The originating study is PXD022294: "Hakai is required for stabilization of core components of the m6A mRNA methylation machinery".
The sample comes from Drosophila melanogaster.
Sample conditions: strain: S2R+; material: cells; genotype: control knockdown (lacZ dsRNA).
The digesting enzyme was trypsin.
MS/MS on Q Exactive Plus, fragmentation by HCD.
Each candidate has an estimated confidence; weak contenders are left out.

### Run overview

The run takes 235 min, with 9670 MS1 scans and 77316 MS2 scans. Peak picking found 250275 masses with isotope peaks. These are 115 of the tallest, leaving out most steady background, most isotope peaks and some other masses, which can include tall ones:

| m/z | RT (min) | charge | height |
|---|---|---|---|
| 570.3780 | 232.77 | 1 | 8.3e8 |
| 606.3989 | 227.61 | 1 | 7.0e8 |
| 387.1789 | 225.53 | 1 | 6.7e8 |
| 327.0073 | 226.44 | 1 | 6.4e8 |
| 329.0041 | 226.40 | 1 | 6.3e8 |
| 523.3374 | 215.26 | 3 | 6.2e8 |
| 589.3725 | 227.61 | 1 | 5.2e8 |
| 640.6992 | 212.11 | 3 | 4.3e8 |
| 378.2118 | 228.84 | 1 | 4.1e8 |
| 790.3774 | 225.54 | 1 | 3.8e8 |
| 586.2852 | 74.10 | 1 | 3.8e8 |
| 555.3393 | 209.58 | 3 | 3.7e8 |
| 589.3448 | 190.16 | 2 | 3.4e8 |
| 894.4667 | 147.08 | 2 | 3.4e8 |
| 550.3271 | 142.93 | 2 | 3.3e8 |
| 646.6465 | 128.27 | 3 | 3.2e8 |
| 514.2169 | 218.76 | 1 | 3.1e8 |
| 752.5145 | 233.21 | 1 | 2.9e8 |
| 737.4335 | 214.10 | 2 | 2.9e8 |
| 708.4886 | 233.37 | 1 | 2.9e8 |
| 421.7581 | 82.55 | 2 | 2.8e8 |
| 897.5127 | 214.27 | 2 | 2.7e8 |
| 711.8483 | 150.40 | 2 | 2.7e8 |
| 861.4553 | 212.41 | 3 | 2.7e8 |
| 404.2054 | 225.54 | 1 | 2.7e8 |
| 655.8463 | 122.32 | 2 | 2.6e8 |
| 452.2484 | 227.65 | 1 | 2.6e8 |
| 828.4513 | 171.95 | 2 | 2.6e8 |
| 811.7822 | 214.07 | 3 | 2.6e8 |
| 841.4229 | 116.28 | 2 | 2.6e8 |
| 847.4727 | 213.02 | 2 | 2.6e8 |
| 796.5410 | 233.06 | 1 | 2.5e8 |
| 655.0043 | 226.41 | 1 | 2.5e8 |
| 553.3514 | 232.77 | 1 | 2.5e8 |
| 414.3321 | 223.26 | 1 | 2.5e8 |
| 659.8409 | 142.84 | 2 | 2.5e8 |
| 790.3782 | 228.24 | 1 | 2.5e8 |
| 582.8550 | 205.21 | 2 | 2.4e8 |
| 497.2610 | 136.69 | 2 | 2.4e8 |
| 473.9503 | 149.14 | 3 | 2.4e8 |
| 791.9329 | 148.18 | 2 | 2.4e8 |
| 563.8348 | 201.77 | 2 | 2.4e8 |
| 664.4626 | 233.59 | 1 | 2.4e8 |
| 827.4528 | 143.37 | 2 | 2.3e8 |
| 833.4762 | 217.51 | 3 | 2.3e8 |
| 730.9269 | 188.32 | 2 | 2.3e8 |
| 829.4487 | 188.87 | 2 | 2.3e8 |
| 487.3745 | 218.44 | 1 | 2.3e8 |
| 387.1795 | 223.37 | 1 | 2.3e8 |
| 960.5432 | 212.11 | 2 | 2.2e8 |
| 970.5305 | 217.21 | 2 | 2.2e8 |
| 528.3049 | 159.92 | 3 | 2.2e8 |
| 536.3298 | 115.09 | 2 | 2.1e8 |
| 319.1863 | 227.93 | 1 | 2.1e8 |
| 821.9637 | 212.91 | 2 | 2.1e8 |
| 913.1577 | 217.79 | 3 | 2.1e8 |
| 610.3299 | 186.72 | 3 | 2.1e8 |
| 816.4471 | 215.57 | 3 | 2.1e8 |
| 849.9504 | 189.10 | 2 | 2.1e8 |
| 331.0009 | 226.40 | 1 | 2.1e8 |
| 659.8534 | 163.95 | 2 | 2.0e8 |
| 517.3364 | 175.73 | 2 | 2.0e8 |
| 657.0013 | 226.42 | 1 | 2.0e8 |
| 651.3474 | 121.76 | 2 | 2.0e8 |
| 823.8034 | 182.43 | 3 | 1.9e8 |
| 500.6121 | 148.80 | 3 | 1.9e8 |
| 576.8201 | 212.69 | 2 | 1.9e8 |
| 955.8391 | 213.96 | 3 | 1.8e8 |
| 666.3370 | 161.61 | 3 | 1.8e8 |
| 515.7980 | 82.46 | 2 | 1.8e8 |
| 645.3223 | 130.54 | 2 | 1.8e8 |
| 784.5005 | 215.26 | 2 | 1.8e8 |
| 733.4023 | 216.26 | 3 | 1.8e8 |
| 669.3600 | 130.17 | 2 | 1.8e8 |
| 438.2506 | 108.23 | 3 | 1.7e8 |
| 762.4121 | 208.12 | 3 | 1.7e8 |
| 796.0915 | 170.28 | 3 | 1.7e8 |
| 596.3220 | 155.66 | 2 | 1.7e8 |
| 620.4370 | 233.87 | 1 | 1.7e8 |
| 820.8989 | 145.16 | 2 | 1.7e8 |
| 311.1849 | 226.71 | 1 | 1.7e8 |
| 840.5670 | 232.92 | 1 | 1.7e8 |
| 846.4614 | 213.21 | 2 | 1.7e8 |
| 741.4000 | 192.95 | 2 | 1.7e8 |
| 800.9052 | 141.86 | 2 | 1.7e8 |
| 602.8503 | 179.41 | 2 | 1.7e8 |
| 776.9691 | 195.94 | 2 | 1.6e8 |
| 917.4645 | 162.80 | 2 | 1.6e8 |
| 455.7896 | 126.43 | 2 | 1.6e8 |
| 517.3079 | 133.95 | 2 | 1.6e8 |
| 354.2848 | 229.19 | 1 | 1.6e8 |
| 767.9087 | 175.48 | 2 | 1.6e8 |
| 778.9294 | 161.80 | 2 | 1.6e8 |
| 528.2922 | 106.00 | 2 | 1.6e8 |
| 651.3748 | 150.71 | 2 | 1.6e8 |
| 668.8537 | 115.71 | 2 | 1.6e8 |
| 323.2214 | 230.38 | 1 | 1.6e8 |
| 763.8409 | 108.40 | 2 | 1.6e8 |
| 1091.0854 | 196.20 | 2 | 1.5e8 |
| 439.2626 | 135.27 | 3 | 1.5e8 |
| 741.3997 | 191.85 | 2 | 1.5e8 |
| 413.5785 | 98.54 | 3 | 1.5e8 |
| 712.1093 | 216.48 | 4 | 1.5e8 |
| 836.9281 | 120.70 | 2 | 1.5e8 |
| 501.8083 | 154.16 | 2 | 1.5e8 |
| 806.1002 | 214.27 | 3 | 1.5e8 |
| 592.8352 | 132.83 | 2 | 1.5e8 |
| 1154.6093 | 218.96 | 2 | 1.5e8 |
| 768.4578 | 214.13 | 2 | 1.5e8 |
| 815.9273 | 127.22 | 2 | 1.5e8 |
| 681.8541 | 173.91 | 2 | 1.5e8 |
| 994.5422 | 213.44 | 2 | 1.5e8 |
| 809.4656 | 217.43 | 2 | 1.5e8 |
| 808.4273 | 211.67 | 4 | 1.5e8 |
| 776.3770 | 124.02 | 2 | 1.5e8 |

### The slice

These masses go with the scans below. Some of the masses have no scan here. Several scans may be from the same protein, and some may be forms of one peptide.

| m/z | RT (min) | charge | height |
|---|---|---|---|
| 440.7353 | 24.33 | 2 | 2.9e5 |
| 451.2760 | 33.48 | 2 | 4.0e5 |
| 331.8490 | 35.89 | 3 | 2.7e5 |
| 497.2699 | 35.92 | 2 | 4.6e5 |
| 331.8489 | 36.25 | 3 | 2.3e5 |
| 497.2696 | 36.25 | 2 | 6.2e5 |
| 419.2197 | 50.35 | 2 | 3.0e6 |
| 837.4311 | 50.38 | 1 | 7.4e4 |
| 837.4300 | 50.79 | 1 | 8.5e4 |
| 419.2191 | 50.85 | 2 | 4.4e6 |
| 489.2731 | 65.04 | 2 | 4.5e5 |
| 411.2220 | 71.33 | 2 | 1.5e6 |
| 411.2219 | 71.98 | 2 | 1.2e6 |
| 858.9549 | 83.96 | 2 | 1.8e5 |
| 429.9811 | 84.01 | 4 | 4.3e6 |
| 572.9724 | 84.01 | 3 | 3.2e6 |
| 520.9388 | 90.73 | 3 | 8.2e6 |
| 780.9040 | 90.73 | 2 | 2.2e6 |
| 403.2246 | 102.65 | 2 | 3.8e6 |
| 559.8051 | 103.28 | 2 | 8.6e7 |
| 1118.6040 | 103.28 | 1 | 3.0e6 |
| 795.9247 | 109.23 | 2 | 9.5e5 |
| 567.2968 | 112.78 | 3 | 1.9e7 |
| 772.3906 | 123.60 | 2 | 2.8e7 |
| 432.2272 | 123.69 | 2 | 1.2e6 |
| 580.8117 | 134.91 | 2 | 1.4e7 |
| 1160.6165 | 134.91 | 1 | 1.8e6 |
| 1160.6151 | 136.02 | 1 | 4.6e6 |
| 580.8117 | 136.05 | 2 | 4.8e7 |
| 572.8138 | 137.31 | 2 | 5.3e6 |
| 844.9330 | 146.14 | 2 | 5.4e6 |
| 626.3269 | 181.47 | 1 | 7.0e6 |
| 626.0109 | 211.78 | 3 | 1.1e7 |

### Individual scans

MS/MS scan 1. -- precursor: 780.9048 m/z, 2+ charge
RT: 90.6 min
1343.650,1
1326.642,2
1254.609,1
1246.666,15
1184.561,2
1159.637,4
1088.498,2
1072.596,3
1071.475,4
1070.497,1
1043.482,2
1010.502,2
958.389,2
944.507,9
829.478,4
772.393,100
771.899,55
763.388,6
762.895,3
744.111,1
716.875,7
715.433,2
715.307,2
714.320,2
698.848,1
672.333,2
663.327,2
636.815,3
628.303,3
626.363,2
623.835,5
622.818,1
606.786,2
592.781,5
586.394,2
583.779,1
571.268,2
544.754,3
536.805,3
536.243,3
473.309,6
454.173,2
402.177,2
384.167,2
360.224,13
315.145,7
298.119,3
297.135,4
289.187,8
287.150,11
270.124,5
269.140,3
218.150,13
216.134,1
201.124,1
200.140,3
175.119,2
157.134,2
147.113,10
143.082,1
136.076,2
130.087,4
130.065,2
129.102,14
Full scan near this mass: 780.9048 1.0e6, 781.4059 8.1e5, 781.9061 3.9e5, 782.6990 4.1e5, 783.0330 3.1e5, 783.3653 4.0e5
Ion assignments: y1 +K (147.113) | y2 +A (218.150) | y3 +A (289.187) | y4 +A (360.224) | y5 +I (473.309) | y6 +I (586.394) | y7 +E (715.433) | y8 +N (829.478) | y9 +D (944.507) | y10 +K (1072.596) | y10^2 (536.805) | y11 +S (1159.637) | y12 +S (1246.666) | y12^2 (623.835) | y13^2 +W (716.875) | b2 +QW (315.145) | b3 +S (402.177) | b9 (1088.498) | b9^2 (544.754) | b11^2 +IA (636.815) | b12 +A (1343.650) | b12^2 (672.333) | y1-18 (129.102) | y1-17 (130.087) | y2-18 (200.140) | y2-17 (201.124) | b2-18 (297.135) | b2-17 (298.119) | b3-18 (384.167) | b6-18 (714.320) | b6-17 (715.307) | b8-17 (958.389) | b9-18 (1070.497) | b9-17 (1071.475) | b9-17^2 (536.243) | b10-17 (1184.561) | b10-17^2 (592.781) | b11-18 (1254.609) | b11-17^2 (628.303) | b12-17 (1326.642) | b12-18^2 (663.327) | b13-18^2 (698.848) | a2 (287.150) | p-18^2 (771.899) | p-17^2 (772.393) | AA internal (143.082) | SK internal (216.134)
Best candidate: QWSSKDNEIIAAAK
P(correct): 99%
Alternative assignments: none found

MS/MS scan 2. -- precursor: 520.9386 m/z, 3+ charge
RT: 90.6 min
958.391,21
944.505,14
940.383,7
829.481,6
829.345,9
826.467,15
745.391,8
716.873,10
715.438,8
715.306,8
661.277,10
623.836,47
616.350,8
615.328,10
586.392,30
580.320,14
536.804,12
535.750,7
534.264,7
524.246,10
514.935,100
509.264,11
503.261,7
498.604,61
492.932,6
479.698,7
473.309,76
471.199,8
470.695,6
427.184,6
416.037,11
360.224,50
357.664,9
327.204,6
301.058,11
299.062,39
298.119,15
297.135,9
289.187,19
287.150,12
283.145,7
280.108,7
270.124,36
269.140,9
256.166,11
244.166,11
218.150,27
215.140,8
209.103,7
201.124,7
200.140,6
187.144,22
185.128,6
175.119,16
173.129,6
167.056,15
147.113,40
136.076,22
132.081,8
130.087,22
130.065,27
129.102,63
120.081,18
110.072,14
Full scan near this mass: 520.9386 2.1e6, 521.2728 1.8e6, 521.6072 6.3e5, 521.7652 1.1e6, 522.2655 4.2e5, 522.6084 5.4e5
Same neutral mass as scan 1, at another charge and at about the same time. Recurring here: that scan's y5, y6, y7, y8, y9, y10^2, y12^2 and y13^2.
Ion assignments: y1 +K (147.113) | y2 +A (218.150) | y3 +A (289.187) | y4 +A (360.224) | y5 +I (473.309) | y6 +I (586.392) | y7 +E (715.438) | y8 +N (829.481) | y9 +D (944.505) | y10^2 +K (536.804) | y11^2 +S (580.320) | y12^2 +S (623.836) | y13^2 +W (716.873) | y1-18 (129.102) | y1-17 (130.087) | y2-18 (200.140) | y2-17 (201.124) | y12-17^2 (615.328) | b2-18 (297.135) | b2-17 (298.119) | b4-18 (471.199) | b6-17 (715.306) | b6-18^2 (357.664) | b7-17 (829.345) | b8-17 (958.391) | b8-17^2 (479.698) | b9-18^2 (535.750) | a2 (287.150) | p-18^3 (514.935) | IA internal (185.128) | IAA internal (256.166) | IAAA internal (327.204)
Best candidate: QWSSKDNEIIAAAK
P(correct): 99%
Alternative assignments: none found

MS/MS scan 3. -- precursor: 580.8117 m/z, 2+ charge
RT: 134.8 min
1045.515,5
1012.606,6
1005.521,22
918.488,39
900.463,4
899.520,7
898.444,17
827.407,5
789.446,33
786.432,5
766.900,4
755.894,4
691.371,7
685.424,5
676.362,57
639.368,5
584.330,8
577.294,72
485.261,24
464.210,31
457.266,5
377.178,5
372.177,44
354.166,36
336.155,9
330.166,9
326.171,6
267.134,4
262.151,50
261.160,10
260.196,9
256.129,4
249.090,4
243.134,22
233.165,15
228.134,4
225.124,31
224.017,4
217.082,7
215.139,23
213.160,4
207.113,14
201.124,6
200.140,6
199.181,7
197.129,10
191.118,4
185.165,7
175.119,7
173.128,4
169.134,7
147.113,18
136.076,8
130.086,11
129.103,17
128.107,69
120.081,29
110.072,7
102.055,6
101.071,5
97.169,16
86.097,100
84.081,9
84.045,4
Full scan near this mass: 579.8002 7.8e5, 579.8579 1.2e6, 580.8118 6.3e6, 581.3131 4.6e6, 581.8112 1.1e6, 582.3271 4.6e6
Ion assignments: y1 +R (175.119) | y2 +S (262.151) | y3 +D (377.178) | y4 +S (464.210) | y5 +L (577.294) | y6 +V (676.362) | y7 +L (789.446) | y8 +E (918.488) | y9 +S (1005.521) | b2 +[Acetyl]-LS (243.134) | b3 +E (372.177) | b4 +L (485.261) | b5 +V (584.330) | b2-18 (225.124) | b3-18 (354.166) | a1 (128.107) | a2 (215.139) | a4 (457.266) | LS-28 internal (173.128) | LV-28 internal (185.165) | LS internal (201.124) | LV internal (213.160) | SE internal (217.082) | SEL internal (330.166) | imm. E-18 (84.045) | imm. L/I (86.097) | imm. E (102.055)
Best candidate: [Acetyl]-LSELVLSDSR
P(correct): 85%
Alternative assignments: none found

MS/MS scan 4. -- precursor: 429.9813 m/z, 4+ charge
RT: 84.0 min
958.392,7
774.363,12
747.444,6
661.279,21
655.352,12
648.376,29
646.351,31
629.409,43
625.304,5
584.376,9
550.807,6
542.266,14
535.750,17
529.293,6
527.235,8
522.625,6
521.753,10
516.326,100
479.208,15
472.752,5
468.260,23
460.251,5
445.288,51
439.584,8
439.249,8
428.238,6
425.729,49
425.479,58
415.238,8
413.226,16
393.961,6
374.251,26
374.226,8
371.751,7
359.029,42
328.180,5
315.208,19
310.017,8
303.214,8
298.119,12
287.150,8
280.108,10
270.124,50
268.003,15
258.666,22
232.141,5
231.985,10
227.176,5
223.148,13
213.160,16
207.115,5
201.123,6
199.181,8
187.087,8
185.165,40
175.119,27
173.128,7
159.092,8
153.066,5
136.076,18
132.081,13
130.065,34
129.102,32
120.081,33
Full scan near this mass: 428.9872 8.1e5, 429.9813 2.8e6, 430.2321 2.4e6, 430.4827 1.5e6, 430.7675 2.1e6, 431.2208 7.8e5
Relative to scan 1, the neutral mass is about 156.10 Da heavier. Shifted by that mass: that scan's y1 to 303.214 (y2 here), y2 to 374.251 (y3 here), y3 to 445.288 (y4 here), y4 to 516.326 (y5 here), y5 to 629.409 (y6 here).
Ion assignments: y1 +R (175.119) | y2 +K (303.214) | y3 +A (374.251) | y4 +A (445.288) | y4^2 (223.148) | y5 +A (516.326) | y5^2 (258.666) | y6 +I (629.409) | y6^2 (315.208) | y7^2 +I (371.751) | y10^2 +DNE (550.807) | y12^3 +SK (439.249) | y13^3 +S (468.260) | b2-17 (298.119) | b8-17 (958.392) | b8-18^2 (479.208) | b9-18^2 (535.750) | a2 (287.150) | p-18^4 (425.479) | p-17^4 (425.729) | II-28 internal (199.181) | II internal (227.176) | imm. W (159.092) | y12^3+i (439.584)
Best candidate: QWSSKDNEIIAAAKR
P(correct): 99%
Alternative assignments: none found

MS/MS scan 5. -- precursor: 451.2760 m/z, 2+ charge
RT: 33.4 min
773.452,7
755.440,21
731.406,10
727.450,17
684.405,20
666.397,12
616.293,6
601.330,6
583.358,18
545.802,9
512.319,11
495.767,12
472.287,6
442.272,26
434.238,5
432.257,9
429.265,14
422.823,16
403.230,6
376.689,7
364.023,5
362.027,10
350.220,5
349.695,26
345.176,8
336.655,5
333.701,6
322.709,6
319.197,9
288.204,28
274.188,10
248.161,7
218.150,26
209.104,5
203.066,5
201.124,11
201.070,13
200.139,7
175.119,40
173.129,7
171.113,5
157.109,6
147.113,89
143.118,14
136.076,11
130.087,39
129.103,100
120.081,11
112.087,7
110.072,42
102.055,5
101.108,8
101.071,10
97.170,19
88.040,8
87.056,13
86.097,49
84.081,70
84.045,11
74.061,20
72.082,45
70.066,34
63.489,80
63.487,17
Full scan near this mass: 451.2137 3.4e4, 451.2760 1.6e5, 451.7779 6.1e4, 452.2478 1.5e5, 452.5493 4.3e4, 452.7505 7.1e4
Ion assignments: y1 +K (147.113) | y2 +A (218.150) | y3 +T (319.197) | b4 (512.319) | b5 +A (583.358) | b6 +T (684.405) | b7 +A (755.440) | y1-18 (129.103) | y1-17 (130.087) | y2-18 (200.139) | y2-17 (201.124) | b6-18 (666.397) | b6-18^2 (333.701) | a7 (727.450) | p-18^2 (442.272) | imm. T (74.061) | imm. E-18 (84.045) | imm. K-17 (84.081) | imm. L/I (86.097) | imm. K (101.108) | imm. E (102.055) | imm. R-17 (112.087)
Best candidate: RELIATAK
P(correct): 70%
Alternative assignments: none found

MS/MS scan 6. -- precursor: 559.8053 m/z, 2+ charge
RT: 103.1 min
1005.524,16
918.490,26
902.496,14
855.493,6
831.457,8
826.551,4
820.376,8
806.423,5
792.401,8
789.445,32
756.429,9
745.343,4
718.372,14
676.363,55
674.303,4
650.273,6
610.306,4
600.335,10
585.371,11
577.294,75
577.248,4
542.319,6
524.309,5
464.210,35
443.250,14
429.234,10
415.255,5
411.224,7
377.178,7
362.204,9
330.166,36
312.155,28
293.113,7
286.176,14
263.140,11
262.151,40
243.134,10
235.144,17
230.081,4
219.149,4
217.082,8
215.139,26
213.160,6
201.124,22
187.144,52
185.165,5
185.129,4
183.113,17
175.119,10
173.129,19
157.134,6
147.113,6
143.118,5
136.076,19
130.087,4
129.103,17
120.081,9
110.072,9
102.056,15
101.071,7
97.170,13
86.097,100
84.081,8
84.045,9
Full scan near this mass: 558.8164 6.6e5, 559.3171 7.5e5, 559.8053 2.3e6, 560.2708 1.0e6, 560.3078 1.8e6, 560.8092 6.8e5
Against scan 3, this peptide measures about 42.01 Da lighter. Shared peaks include that scan's y2, y3, y4, y5, y6, y7, y8 and y9. Moved by the same mass: that scan's b2 to 201.124, b3 to 330.166, b4 to 443.250, b5 to 542.319.
Ion assignments: y1 +R (175.119) | y2 +S (262.151) | y3 +D (377.178) | y4 +S (464.210) | y5 +L (577.294) | y6 +V (676.363) | y7 +L (789.445) | y8 +E (918.490) | y9 +S (1005.524) | b2 +LS (201.124) | b3 +E (330.166) | b4 +L (443.250) | b5 +V (542.319) | b2-18 (183.113) | b3-18 (312.155) | b5-18 (524.309) | a2 (173.129) | a4 (415.255) | LV-28 internal (185.165) | LV internal (213.160) | EL-28 internal (215.139) | SE internal (217.082) | EL internal (243.134) | SELV internal (429.234) | imm. E-18 (84.045) | imm. L/I (86.097) | imm. E (102.056)
Best candidate: LSELVLSDSR
P(correct): 99%
Alternative assignments: none found

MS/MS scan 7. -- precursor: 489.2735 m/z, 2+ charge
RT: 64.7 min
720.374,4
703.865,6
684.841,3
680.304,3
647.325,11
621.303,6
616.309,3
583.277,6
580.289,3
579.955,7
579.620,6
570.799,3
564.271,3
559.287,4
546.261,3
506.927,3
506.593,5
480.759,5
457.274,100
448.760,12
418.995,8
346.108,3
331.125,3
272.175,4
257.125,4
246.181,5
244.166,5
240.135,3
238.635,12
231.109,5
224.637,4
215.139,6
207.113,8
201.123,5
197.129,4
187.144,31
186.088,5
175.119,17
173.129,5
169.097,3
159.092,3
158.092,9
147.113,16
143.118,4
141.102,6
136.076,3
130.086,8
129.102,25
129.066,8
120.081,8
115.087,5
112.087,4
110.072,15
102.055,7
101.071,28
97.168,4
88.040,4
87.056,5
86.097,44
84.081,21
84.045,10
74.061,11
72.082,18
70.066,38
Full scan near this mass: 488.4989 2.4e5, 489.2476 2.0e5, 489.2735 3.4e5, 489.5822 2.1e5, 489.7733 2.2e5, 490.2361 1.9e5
Ion assignments: none made
Best candidate: unidentified

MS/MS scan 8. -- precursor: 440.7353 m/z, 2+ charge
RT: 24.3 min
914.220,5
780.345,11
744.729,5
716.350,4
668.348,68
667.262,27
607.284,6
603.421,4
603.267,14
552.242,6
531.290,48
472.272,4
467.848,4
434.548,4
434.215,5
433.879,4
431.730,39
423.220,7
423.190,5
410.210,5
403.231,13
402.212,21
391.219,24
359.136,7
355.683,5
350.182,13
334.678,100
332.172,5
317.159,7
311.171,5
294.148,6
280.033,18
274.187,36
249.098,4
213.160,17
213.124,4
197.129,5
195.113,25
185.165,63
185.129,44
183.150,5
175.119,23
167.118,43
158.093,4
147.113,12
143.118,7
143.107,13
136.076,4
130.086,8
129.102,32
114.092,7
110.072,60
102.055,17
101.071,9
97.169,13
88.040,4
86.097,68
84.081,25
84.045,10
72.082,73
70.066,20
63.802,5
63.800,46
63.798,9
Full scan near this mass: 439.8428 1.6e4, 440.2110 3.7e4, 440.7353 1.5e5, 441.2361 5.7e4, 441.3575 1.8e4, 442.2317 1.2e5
Ion assignments: y1 +R (175.119) | y2 +V (274.187) | y3 +E (403.231) | y4 +Q (531.290) | y5 +H (668.348) | y5^2 (334.678) | y6^2 +L (391.219) | b2 +[Acetyl]-GL (213.124) | b3 +H (350.182) | b5 +QE (607.284) | y1-17 (158.093) | b2-18 (195.113) | b3-18 (332.172) | a2 (185.129) | p-18^2 (431.730) | imm. V (72.082) | imm. E-18 (84.045) | imm. L/I (86.097) | imm. Q (101.071) | imm. E (102.055) | imm. H (110.072)
Best candidate: [Acetyl]-GLHQEVR
P(correct): 80%
Alternative assignments: none found

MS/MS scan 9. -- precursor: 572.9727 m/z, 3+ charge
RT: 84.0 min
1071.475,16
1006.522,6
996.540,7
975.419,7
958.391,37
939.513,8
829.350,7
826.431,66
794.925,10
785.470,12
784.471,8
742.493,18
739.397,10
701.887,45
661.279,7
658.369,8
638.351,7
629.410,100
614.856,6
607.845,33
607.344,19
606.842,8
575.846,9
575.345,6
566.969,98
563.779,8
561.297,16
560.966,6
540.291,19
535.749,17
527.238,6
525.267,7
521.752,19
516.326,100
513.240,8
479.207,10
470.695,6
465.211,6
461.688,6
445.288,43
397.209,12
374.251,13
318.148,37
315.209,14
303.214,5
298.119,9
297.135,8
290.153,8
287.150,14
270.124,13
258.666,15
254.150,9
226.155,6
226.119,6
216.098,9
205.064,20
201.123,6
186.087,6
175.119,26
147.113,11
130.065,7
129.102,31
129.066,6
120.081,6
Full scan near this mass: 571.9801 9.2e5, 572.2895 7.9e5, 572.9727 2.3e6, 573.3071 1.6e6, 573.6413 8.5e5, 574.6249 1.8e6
Same neutral mass as scan 4, at another charge and at about the same time. Shared peaks include that scan's y1, y2, y3, y4, y5, y5^2, y6 and y6^2.
Ion assignments: y1 +R (175.119) | y2 +K (303.214) | y3 +A (374.251) | y4 +A (445.288) | y5 +A (516.326) | y5^2 (258.666) | y6 +I (629.410) | y6^2 (315.209) | y7 +I (742.493) | y11^2 (614.856) | y12^2 +S (658.369) | y13^2 +S (701.887) | y14^2 +W (794.925) | b8 (975.419) | b2-18 (297.135) | b2-17 (298.119) | b7-17 (829.350) | b8-17 (958.391) | b8-18^2 (479.207) | b9-17 (1071.475) | b9-18^2 (535.749) | a2 (287.150) | p-18^3 (566.969)
Best candidate: QWSSKDNEIIAAAKR
P(correct): 99%
Alternative assignments: none found
Likely co-fragmented peptide: M[Oxidation]GISTLQSYK (2+, m/z 572.29): y1 (147.113) | b2 (205.064) | b3 (318.148) | y3 (397.209) | y4 (525.267) | y5 (638.351) | y6 (739.397) | y7 (826.431) | y8 (939.513) | y9 (996.540)

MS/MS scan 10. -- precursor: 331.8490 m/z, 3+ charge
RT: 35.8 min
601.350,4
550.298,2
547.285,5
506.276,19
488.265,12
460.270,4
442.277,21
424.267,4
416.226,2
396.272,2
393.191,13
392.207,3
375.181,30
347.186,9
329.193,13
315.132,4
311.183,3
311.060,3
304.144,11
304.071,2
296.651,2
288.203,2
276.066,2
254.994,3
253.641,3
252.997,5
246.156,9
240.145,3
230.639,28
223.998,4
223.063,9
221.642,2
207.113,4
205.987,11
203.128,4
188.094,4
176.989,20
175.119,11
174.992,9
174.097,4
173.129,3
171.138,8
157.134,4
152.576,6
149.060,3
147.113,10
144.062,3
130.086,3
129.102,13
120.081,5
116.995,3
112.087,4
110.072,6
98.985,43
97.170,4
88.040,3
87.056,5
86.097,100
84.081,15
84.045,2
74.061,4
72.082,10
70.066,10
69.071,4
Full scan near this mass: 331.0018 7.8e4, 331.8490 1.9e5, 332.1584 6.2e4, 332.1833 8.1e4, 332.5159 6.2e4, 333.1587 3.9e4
Ion assignments: y1 +R (175.119) | y2 +A (246.156) | y3 +M[Oxidation] (393.191) | y4 +L (506.276) | y4^2 (253.641) | b2 +RM[Oxidation] (304.144) | b2^2 (152.576) | b3 +A (375.181) | b3^2 (188.094) | b4 +I (488.265) | b5 +L (601.350) | y3-64 (329.193) | y4-64 (442.277) | y4-64^2 (221.642) | b2-64 (240.145) | b2-17^2 (144.062) | b3-64 (311.183) | b4-64 (424.267) | a3 (347.186) | a4 (460.270) | imm. L/I (86.097) | imm. R-17 (112.087)
Best candidate: RM[Oxidation]AILM[Oxidation]AR
P(correct): 99%
Alternative assignments: none found

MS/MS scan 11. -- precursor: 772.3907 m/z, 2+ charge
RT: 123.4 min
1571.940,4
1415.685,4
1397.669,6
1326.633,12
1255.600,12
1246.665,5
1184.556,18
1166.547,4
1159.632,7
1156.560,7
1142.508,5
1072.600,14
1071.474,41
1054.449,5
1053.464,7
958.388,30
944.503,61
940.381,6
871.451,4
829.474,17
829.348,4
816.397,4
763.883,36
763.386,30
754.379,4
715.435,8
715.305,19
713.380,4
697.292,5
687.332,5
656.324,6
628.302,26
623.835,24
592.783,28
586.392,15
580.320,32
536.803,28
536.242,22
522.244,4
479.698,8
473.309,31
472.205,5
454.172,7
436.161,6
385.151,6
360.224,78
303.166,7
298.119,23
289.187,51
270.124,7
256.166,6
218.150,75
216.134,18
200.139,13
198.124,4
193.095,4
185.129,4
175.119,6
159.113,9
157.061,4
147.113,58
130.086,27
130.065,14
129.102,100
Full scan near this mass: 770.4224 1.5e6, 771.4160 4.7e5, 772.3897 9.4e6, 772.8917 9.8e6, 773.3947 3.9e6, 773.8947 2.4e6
Relative to scan 2, this peptide measures about 17.03 Da lighter. The peaks in common include scan 2's y5, y6, y7, y8, y9, y10^2, y11^2 and y12^2.
Ion assignments: y1 +K (147.113) | y2 +A (218.150) | y3 +A (289.187) | y4 +A (360.224) | y5 +I (473.309) | y6 +I (586.392) | y7 +E (715.435) | y8 +N (829.474) | y9 +D (944.503) | y10 +K (1072.600) | y10^2 (536.803) | y11 +S (1159.632) | y11^2 (580.320) | y12 +S (1246.665) | y12^2 (623.835) | b2 +[Gln->pyro-Glu]-QW (298.119) | b3 +S (385.151) | b6 +SKD (715.305) | b7 +N (829.348) | b8 +E (958.388) | b8^2 (479.698) | b9 +I (1071.474) | b9^2 (536.242) | b10 +I (1184.556) | b10^2 (592.783) | b11 +A (1255.600) | b11^2 (628.302) | b12 +A (1326.633) | b13 +A (1397.669) | y1-18 (129.102) | y1-17 (130.086) | y2-18 (200.139) | b4-18 (454.172) | b6-18 (697.292) | b8-18 (940.381) | b9-18 (1053.464) | b9-17 (1054.449) | b10-18 (1166.547) | a2 (270.124) | a10 (1156.560) | p-18^2 (763.386) | p-17^2 (763.883) | IA internal (185.129) | SK-18 internal (198.124) | SK internal (216.134) | IAA internal (256.166) | SSK internal (303.166) | DNEI internal (472.205)
Best candidate: [Gln->pyro-Glu]-QWSSKDNEIIAAAK
P(correct): 99%
Alternative assignments: none found

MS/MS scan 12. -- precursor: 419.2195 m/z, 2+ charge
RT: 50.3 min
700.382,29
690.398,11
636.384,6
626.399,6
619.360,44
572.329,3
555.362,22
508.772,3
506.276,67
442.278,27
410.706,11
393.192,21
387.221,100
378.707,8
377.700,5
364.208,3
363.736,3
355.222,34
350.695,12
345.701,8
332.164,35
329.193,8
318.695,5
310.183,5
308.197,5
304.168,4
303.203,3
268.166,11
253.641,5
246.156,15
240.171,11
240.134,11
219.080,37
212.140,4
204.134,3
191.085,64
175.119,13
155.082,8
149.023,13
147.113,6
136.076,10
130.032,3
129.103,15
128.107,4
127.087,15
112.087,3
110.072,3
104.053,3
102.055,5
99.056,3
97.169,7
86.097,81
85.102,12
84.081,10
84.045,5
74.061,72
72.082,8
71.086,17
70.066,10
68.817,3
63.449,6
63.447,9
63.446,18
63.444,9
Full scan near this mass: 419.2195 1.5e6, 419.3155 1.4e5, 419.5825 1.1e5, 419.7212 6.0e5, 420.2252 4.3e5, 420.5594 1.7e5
Against scan 10, this peptide measures about 156.10 Da lighter. The peaks in common include that scan's y1, y2, y3, y4 and y4^2. Moved by the same mass: that scan's b3 to 219.080 (b2 here), b4 to 332.164 (b3 here).
Ion assignments: y1 +R (175.119) | y2 +A (246.156) | y3 +M[Oxidation] (393.192) | y4 +L (506.276) | y4^2 (253.641) | y5 +I (619.360) | y5^2 (310.183) | y6 +A (690.398) | y6^2 (345.701) | b2 +M[Oxidation]A (219.080) | b3 +I (332.164) | y3-64 (329.193) | y4-64 (442.278) | y5-64 (555.362) | y6-64 (626.399) | b2-64 (155.082) | b3-64 (268.166) | a2 (191.085) | a3 (304.168) | p-64^2 (387.221) | p-17^2 (410.706) | imm. L/I (86.097) | imm. M (104.053) | imm. R-17 (112.087)
Best candidate: M[Oxidation]AILM[Oxidation]AR
P(correct): 99%
Alternative assignments: none found

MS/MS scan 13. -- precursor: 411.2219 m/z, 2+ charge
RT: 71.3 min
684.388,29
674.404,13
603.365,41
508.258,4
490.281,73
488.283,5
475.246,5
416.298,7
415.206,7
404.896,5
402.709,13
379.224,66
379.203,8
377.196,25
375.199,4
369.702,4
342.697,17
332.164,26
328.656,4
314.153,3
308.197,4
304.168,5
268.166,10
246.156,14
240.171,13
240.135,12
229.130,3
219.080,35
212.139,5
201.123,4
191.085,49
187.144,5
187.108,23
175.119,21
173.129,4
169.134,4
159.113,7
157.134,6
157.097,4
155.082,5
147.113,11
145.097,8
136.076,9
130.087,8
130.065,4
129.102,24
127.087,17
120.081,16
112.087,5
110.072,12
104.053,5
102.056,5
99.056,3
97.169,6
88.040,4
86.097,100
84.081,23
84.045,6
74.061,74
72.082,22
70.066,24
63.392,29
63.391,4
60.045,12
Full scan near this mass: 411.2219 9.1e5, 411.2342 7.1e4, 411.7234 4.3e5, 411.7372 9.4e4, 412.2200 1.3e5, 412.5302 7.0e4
Compared with scan 12, this peptide measures about 16.00 Da lighter. Shared peaks include scan 12's b2, b3, y1 and y2. Moved by the same mass: scan 12's y3 to 377.196, y4 to 490.281, y5 to 603.365, y6 to 674.404.
Ion assignments: y1 +R (175.119) | y2 +A (246.156) | y3 +M (377.196) | y4 +L (490.281) | y5 +I (603.365) | y6 +A (674.404) | b2 +M[Oxidation]A (219.080) | b3 +I (332.164) | y2-17 (229.130) | b2-64 (155.082) | b3-64 (268.166) | b3-18 (314.153) | a2 (191.085) | a3 (304.168) | p-64^2 (379.224) | p-17^2 (402.709) | imm. L/I (86.097) | imm. M (104.053) | imm. R-17 (112.087)
Best candidate: M[Oxidation]AILMAR
P(correct): 99%
Alternative assignments: none found

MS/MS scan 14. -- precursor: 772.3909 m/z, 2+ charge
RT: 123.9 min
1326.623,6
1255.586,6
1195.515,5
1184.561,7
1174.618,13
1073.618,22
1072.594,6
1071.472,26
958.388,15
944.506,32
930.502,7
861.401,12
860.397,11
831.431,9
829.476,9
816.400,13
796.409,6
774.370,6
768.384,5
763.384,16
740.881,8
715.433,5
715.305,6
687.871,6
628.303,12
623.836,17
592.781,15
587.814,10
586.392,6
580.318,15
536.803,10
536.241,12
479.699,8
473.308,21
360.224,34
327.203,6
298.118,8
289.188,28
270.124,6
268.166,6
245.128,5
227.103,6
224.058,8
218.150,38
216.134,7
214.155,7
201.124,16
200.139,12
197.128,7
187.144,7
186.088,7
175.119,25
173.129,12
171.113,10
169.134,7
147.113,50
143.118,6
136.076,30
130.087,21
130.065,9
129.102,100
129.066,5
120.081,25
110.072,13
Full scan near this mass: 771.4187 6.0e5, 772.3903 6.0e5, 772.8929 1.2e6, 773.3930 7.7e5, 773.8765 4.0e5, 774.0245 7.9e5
The same precursor as scan 11 and at about the same time. The peaks in common include scan 11's y6, y7, y8, y9, y10, y10^2, y11^2 and y12^2.
Ion assignments: y1 +K (147.113) | y2 +A (218.150) | y3 +A (289.188) | y4 +A (360.224) | y5 +I (473.308) | y6 +I (586.392) | y7 +E (715.433) | y8 +N (829.476) | y9 +D (944.506) | y10 +K (1072.594) | y10^2 (536.803) | y11^2 +S (580.318) | y12^2 +S (623.836) | b2 +[Gln->pyro-Glu]-QW (298.118) | b6 (715.305) | b8 +NE (958.388) | b8^2 (479.699) | b9 +I (1071.472) | b9^2 (536.241) | b10 +I (1184.561) | b10^2 (592.781) | b11 +A (1255.586) | b11^2 (628.303) | b12 +A (1326.623) | y1-18 (129.102) | y1-17 (130.087) | y2-18 (200.139) | y2-17 (201.124) | a2 (270.124) | p-18^2 (763.384) | SK internal (216.134) | IAAA internal (327.203)
Best candidate: [Gln->pyro-Glu]-QWSSKDNEIIAAAK
P(correct): 99%
Alternative assignments: none found

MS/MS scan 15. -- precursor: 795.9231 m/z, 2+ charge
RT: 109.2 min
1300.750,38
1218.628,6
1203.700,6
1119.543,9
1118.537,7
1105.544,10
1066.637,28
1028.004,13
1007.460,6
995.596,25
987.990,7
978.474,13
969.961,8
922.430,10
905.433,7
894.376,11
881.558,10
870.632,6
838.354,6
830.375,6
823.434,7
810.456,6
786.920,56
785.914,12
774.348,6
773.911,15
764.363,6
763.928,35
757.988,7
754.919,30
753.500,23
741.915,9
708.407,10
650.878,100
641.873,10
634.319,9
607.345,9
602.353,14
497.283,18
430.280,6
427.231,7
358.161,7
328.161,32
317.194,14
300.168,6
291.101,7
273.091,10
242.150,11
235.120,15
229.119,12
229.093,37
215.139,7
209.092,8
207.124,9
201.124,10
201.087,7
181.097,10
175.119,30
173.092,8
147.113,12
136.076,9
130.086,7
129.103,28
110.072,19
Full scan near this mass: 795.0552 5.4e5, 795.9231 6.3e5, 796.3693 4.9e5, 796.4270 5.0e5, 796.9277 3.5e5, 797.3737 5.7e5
Ion assignments: y1 +R (175.119) | y3 +AA (317.194) | y4 +I (430.280) | y7 +PIL (753.500) | y8 +Q (881.558) | y9 +N (995.596) | y10 +A (1066.637) | y11 +H (1203.700) | y11^2 (602.353) | y12 +P (1300.750) | y12^2 (650.878) | b2 +[Acetyl]-TM[Oxidation] (291.101) | b7 (838.354) | y3-17 (300.168) | b2-18 (273.091) | p-64^2 (763.928) | p-18^2 (786.920) | PH-28 internal (207.124) | PH internal (235.120) | imm. H (110.072)
Best candidate: [Acetyl]-TM[Oxidation]PHANQPILIAAR
P(correct): 75%
Alternative assignments: none found

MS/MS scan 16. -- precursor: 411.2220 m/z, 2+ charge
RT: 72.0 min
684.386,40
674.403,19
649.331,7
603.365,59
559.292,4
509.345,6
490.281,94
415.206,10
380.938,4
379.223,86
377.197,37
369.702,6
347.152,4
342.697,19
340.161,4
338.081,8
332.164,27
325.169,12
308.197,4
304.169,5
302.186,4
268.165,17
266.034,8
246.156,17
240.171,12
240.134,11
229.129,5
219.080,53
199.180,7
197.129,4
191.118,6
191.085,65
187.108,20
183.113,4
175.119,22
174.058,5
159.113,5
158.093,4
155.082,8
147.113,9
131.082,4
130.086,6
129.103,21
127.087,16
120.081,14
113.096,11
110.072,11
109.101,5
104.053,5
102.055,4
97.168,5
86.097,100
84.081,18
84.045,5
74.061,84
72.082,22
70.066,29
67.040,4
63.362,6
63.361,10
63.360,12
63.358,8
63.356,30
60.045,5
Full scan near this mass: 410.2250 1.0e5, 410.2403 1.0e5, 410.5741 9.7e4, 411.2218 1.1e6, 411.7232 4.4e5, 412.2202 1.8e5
The same precursor as scan 13. The peaks in common include scan 13's b2, b3, y1, y2, y3, y4, y5 and y6.
Ion assignments: y1 +R (175.119) | y2 +A (246.156) | y3 +M (377.197) | y4 +L (490.281) | y5 +I (603.365) | y5^2 (302.186) | y6 +A (674.403) | b2 +M[Oxidation]A (219.080) | b3 +I (332.164) | y1-17 (158.093) | y2-17 (229.129) | b2-64 (155.082) | b3-64 (268.165) | a2 (191.085) | a3 (304.169) | p-64^2 (379.223) | imm. L/I (86.097) | imm. M (104.053)
Best candidate: M[Oxidation]AILMAR
P(correct): 99%
Alternative assignments: none found

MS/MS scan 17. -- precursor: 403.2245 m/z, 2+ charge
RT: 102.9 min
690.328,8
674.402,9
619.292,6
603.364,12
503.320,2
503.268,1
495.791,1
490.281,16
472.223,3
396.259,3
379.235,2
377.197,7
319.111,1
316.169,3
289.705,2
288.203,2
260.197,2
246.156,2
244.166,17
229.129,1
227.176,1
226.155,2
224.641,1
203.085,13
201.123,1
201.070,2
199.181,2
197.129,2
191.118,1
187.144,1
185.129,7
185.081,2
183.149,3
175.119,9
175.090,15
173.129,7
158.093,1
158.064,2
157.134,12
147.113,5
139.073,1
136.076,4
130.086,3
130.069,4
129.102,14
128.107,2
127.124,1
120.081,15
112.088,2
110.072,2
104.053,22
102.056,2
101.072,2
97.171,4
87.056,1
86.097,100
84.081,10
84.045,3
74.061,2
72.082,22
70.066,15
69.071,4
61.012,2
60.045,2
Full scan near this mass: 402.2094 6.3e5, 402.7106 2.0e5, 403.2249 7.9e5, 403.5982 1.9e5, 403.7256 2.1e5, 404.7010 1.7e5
Against scan 13, this peptide measures about 15.99 Da lighter. Shared peaks include that scan's y1, y2, y3, y4, y5 and y6. Shifted by that mass: that scan's b2 to 203.085, b3 to 316.169.
Ion assignments: y1 +R (175.119) | y2 +A (246.156) | y3 +M (377.197) | y4 +L (490.281) | y5 +I (603.364) | y6 +A (674.402) | b2 +MA (203.085) | b3 +I (316.169) | y1-17 (158.093) | y2-17 (229.129) | a2 (175.090) | AI-28 internal (157.134) | AI internal (185.129) | IL-28 internal (199.181) | IL internal (227.176) | imm. L/I (86.097) | imm. M (104.053) | imm. R-17 (112.088)
Best candidate: MAILMAR
P(correct): 99%
Alternative assignments: none found

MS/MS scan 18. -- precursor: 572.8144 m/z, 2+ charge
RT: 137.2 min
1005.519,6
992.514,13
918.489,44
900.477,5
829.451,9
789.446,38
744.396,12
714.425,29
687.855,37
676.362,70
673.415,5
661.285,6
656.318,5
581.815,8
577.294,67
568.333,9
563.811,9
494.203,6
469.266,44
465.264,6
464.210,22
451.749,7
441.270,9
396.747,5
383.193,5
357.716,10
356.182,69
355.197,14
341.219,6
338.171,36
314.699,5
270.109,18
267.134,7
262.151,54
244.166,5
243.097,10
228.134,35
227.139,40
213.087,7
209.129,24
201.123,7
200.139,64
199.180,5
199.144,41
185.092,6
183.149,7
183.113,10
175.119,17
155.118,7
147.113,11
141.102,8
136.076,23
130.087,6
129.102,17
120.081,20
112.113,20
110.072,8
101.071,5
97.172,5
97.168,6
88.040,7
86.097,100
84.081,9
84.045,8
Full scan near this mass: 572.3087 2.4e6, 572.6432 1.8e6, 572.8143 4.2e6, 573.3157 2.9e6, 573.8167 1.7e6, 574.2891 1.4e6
Relative to scan 6, the neutral mass is about 26.02 Da heavier. Recurring here: that scan's y1, y2, y4, y5, y6, y7, y8 and y9. Moved by the same mass: scan 6's b2 to 227.139, b3 to 356.182, b4 to 469.266, b5 to 568.333.
Ion assignments: y1 +R (175.119) | y2 +S (262.151) | y4 +SD (464.210) | y5 +L (577.294) | y6 +V (676.362) | y7 +L (789.446) | y8 +E (918.489) | y9 +S (1005.519) | b2 +[Delta:H(2)C(2)]-LS (227.139) | b3 +E (356.182) | b4 +L (469.266) | b5 +V (568.333) | y8-18 (900.477) | b2-18 (209.129) | b3-18 (338.171) | a1 (112.113) | a2 (199.144) | a4 (441.270) | p-18^2 (563.811) | LS-18 internal (183.113) | LS internal (201.123) | imm. E-18 (84.045) | imm. L/I (86.097) | imm. D (88.040)
Best candidate: [Delta:H(2)C(2)]-LSELVLSDSR
P(correct): 90%
Alternative assignments: none found

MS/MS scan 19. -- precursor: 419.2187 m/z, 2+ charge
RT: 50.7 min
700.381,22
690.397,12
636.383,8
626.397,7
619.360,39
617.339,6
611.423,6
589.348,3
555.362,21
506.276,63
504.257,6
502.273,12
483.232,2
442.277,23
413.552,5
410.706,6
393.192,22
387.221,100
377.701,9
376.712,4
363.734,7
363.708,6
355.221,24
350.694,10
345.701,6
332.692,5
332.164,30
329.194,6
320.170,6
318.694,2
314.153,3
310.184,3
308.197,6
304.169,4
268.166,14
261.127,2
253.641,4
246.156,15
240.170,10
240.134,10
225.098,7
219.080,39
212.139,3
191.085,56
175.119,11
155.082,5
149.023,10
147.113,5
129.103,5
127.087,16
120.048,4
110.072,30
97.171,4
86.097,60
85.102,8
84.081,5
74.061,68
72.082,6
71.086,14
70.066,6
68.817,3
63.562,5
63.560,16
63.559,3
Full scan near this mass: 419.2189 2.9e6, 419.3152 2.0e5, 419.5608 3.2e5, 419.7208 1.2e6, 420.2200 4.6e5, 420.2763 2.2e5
The same precursor as scan 12 and at about the same time. Shared peaks include that scan's y2, y3, y4, y4^2, y5, y5^2, y6 and y6^2.
Ion assignments: y1 +R (175.119) | y2 +A (246.156) | y3 +M[Oxidation] (393.192) | y4 +L (506.276) | y4^2 (253.641) | y5 +I (619.360) | y5^2 (310.184) | y6 +A (690.397) | y6^2 (345.701) | b2 +M[Oxidation]A (219.080) | b3 +I (332.164) | y3-64 (329.194) | y4-64 (442.277) | y5-64 (555.362) | y6-64 (626.397) | b2-64 (155.082) | b3-64 (268.166) | b3-18 (314.153) | a1 (120.048) | a2 (191.085) | a3 (304.169) | p-64^2 (387.221) | p-17^2 (410.706) | LM[Oxidation] internal (261.127) | imm. L/I (86.097)
Best candidate: M[Oxidation]AILM[Oxidation]AR
P(correct): 99%
Alternative assignments: none found

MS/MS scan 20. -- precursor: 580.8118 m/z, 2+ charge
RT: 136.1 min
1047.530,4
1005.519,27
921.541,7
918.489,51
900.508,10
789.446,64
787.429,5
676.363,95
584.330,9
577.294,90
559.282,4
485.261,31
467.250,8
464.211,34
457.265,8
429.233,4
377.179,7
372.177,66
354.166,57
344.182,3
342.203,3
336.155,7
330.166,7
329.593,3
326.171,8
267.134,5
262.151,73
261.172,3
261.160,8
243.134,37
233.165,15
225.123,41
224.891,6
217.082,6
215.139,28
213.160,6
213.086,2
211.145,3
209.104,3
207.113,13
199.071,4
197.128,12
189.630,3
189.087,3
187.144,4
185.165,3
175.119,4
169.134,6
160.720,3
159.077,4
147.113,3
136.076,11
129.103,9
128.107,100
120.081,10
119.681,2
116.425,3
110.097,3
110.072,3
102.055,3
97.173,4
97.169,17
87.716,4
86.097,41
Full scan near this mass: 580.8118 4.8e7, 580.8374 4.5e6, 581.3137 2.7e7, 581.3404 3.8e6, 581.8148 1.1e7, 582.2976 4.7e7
The same precursor as scan 3. The peaks in common include scan 3's y2, y3, y4, y5, y6, y7, y8 and y9.
Ion assignments: y1 +R (175.119) | y2 +S (262.151) | y3 +D (377.179) | y4 +S (464.211) | y5 +L (577.294) | y6 +V (676.363) | y7 +L (789.446) | y8 +E (918.489) | y9 +S (1005.519) | b2 +[Acetyl]-LS (243.134) | b3 +E (372.177) | b4 +L (485.261) | b5 +V (584.330) | y5-18 (559.282) | b2-18 (225.123) | b3-18 (354.166) | b4-18 (467.250) | a1 (128.107) | a2 (215.139) | a3 (344.182) | a4 (457.265) | LV-28 internal (185.165) | SE-28 internal (189.087) | SE-18 internal (199.071) | LV internal (213.160) | SE internal (217.082) | SEL internal (330.166) | ELV internal (342.203) | SELV internal (429.233) | imm. L/I (86.097) | imm. E (102.055)
Best candidate: [Acetyl]-LSELVLSDSR
P(correct): 85%
Alternative assignments: none found

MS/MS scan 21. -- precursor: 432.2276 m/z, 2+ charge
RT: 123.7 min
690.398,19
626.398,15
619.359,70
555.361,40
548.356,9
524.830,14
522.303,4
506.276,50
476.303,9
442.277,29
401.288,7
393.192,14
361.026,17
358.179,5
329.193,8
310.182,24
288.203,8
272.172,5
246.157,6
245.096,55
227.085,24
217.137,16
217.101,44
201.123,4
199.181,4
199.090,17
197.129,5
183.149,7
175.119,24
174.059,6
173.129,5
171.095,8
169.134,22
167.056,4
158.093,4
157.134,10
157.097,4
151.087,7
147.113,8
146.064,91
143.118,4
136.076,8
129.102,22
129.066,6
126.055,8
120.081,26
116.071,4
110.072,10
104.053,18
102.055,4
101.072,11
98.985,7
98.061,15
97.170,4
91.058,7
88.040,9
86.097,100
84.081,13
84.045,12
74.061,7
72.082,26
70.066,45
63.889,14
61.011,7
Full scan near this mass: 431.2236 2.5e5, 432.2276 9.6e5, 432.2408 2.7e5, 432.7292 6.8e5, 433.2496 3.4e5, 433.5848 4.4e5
Compared with scan 12, this peptide measures about 26.02 Da heavier. Shared peaks include that scan's y1, y2, y3, y4, y5, y5^2 and y6. Shifted by that mass: that scan's b2 to 245.096, b3 to 358.179.
Ion assignments: y1 +R (175.119) | y2 +A (246.157) | y3 +M[Oxidation] (393.192) | y4 +L (506.276) | y5 +I (619.359) | y5^2 (310.182) | y6 +A (690.398) | b1 +[Acetyl]-M (174.059) | b2 +A (245.096) | b3 +I (358.179) | y1-17 (158.093) | y3-64 (329.193) | y4-64 (442.277) | y5-64 (555.361) | y6-64 (626.398) | b2-18 (227.085) | a1 (146.064) | a2 (217.101) | imm. L/I (86.097) | imm. M (104.053)
Best candidate: [Acetyl]-MAILM[Oxidation]AR
P(correct): 85%
Alternative assignments: none found

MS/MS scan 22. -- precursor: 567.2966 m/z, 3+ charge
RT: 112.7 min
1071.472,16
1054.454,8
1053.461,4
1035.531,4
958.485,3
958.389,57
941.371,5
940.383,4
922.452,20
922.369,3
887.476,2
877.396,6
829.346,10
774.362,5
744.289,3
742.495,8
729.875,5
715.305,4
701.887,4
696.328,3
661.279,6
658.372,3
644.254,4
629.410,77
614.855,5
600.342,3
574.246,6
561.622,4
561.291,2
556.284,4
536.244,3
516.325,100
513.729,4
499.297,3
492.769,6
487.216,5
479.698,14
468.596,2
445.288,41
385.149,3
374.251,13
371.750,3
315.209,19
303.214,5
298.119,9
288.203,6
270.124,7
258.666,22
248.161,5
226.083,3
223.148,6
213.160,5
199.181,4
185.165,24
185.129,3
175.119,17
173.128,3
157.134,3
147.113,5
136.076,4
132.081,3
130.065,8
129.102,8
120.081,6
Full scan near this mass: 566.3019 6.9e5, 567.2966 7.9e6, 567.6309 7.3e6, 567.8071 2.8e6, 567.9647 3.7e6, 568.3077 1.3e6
Against scan 4, this peptide measures about 17.03 Da lighter. Recurring here: scan 4's y3, y4, y4^2, y5, y5^2, y6, y6^2 and y7^2.
Ion assignments: y1 +R (175.119) | y2 +K (303.214) | y3 +A (374.251) | y4 +A (445.288) | y4^2 (223.148) | y5 +A (516.325) | y5^2 (258.666) | y6 +I (629.410) | y6^2 (315.209) | y7 +I (742.495) | y7^2 (371.750) | y11^2 (614.855) | y12^2 +S (658.372) | y13^2 +S (701.887) | b2 +[Gln->pyro-Glu]-QW (298.119) | b3 +S (385.149) | b6 +SKD (715.305) | b7 +N (829.346) | b8 +E (958.389) | b8^2 (479.698) | b9 +I (1071.472) | b9^2 (536.244) | y5-17 (499.297) | b8-18 (940.383) | b8-17 (941.371) | b9-18 (1053.461) | b9-17 (1054.454) | a2 (270.124) | p-18^3 (561.291) | p-17^3 (561.622) | IA-28 internal (157.134) | IA internal (185.129) | KDNE internal (487.216)
Best candidate: [Gln->pyro-Glu]-QWSSKDNEIIAAAKR
P(correct): 99%
Alternative assignments: none found

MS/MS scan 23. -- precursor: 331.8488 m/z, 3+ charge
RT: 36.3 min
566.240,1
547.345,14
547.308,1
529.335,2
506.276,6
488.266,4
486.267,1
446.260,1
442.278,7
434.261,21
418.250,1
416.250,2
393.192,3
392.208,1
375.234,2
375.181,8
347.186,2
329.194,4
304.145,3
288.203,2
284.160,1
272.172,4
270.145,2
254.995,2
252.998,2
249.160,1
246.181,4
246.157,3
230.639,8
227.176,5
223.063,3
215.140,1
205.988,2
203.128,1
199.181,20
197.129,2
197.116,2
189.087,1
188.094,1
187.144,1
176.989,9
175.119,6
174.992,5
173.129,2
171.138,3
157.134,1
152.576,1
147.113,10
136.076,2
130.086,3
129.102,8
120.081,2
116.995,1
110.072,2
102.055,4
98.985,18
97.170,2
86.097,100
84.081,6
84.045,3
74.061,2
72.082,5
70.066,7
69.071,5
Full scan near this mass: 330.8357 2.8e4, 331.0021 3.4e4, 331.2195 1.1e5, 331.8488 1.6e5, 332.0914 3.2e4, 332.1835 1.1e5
Same precursor as scan 10 and at about the same time. The peaks in common include scan 10's b2^2, b3, b3^2, b4, y1, y2, y3 and y4.
Ion assignments: y1 +R (175.119) | y2 +A (246.157) | y3 +M[Oxidation] (393.192) | y4 +L (506.276) | b2 +RM[Oxidation] (304.145) | b2^2 (152.576) | b3 +A (375.181) | b3^2 (188.094) | b4 +I (488.266) | y3-64 (329.194) | y4-64 (442.278) | a3 (347.186) | imm. L/I (86.097)
Best candidate: RM[Oxidation]AILM[Oxidation]AR
P(correct): 99%
Alternative assignments: none found

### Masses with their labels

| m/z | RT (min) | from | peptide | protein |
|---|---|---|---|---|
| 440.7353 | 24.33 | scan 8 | [Acetyl]-GLHQEVR (uncertain) | Vinc, if the peptide is right |
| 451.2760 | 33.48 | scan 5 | RELIATAK (uncertain) | Vinc, if the peptide is right |
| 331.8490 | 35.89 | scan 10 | RM[Oxidation]AILM[Oxidation]AR | Vinc |
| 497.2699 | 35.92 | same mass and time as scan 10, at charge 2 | RM[Oxidation]AILM[Oxidation]AR | Vinc |
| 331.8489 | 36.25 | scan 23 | RM[Oxidation]AILM[Oxidation]AR | Vinc |
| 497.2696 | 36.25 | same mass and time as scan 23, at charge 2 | RM[Oxidation]AILM[Oxidation]AR | Vinc |
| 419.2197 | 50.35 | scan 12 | M[Oxidation]AILM[Oxidation]AR | Vinc |
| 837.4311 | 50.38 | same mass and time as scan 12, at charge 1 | M[Oxidation]AILM[Oxidation]AR | Vinc |
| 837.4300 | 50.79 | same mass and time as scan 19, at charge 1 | M[Oxidation]AILM[Oxidation]AR | Vinc |
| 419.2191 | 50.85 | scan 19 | M[Oxidation]AILM[Oxidation]AR | Vinc |
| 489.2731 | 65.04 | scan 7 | no label | - |
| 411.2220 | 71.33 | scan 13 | M[Oxidation]AILMAR | Vinc |
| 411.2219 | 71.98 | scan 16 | M[Oxidation]AILMAR | Vinc |
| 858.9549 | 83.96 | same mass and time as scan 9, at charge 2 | QWSSKDNEIIAAAKR | Vinc |
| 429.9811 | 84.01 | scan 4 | QWSSKDNEIIAAAKR | Vinc |
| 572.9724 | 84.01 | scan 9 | QWSSKDNEIIAAAKR | Vinc |
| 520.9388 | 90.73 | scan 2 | QWSSKDNEIIAAAK | Vinc |
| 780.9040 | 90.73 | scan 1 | QWSSKDNEIIAAAK | Vinc |
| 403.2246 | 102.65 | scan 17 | MAILMAR | Vinc |
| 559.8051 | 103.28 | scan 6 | LSELVLSDSR | Vinc |
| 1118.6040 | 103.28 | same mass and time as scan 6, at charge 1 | LSELVLSDSR | Vinc |
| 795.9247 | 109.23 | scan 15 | [Acetyl]-TM[Oxidation]PHANQPILIAAR (uncertain) | Vinc, if the peptide is right |
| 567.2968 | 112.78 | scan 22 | [Gln->pyro-Glu]-QWSSKDNEIIAAAKR | Vinc |
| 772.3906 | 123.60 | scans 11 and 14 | [Gln->pyro-Glu]-QWSSKDNEIIAAAK | Vinc |
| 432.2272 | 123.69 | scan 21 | [Acetyl]-MAILM[Oxidation]AR | Vinc |
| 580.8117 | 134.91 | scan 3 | [Acetyl]-LSELVLSDSR | Vinc |
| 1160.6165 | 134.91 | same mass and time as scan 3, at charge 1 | [Acetyl]-LSELVLSDSR | Vinc |
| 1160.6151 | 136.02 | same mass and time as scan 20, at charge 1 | [Acetyl]-LSELVLSDSR | Vinc |
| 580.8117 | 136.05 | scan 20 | [Acetyl]-LSELVLSDSR | Vinc |
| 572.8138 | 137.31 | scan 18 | [Delta:H(2)C(2)]-LSELVLSDSR | Vinc |
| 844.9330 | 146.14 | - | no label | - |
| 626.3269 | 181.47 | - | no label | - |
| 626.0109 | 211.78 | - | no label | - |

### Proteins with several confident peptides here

- Scans 1, 2, 3, 4, 6, 9, 10, 11, 12, 13, 14, 16, 17, 18, 19, 20, 21, 22 and 23: 5 peptides of Vinculin (Vinc, O46037). These scans cover residues 805-836 of its 961 residues. Scans 5, 8 and 15 may belong here too.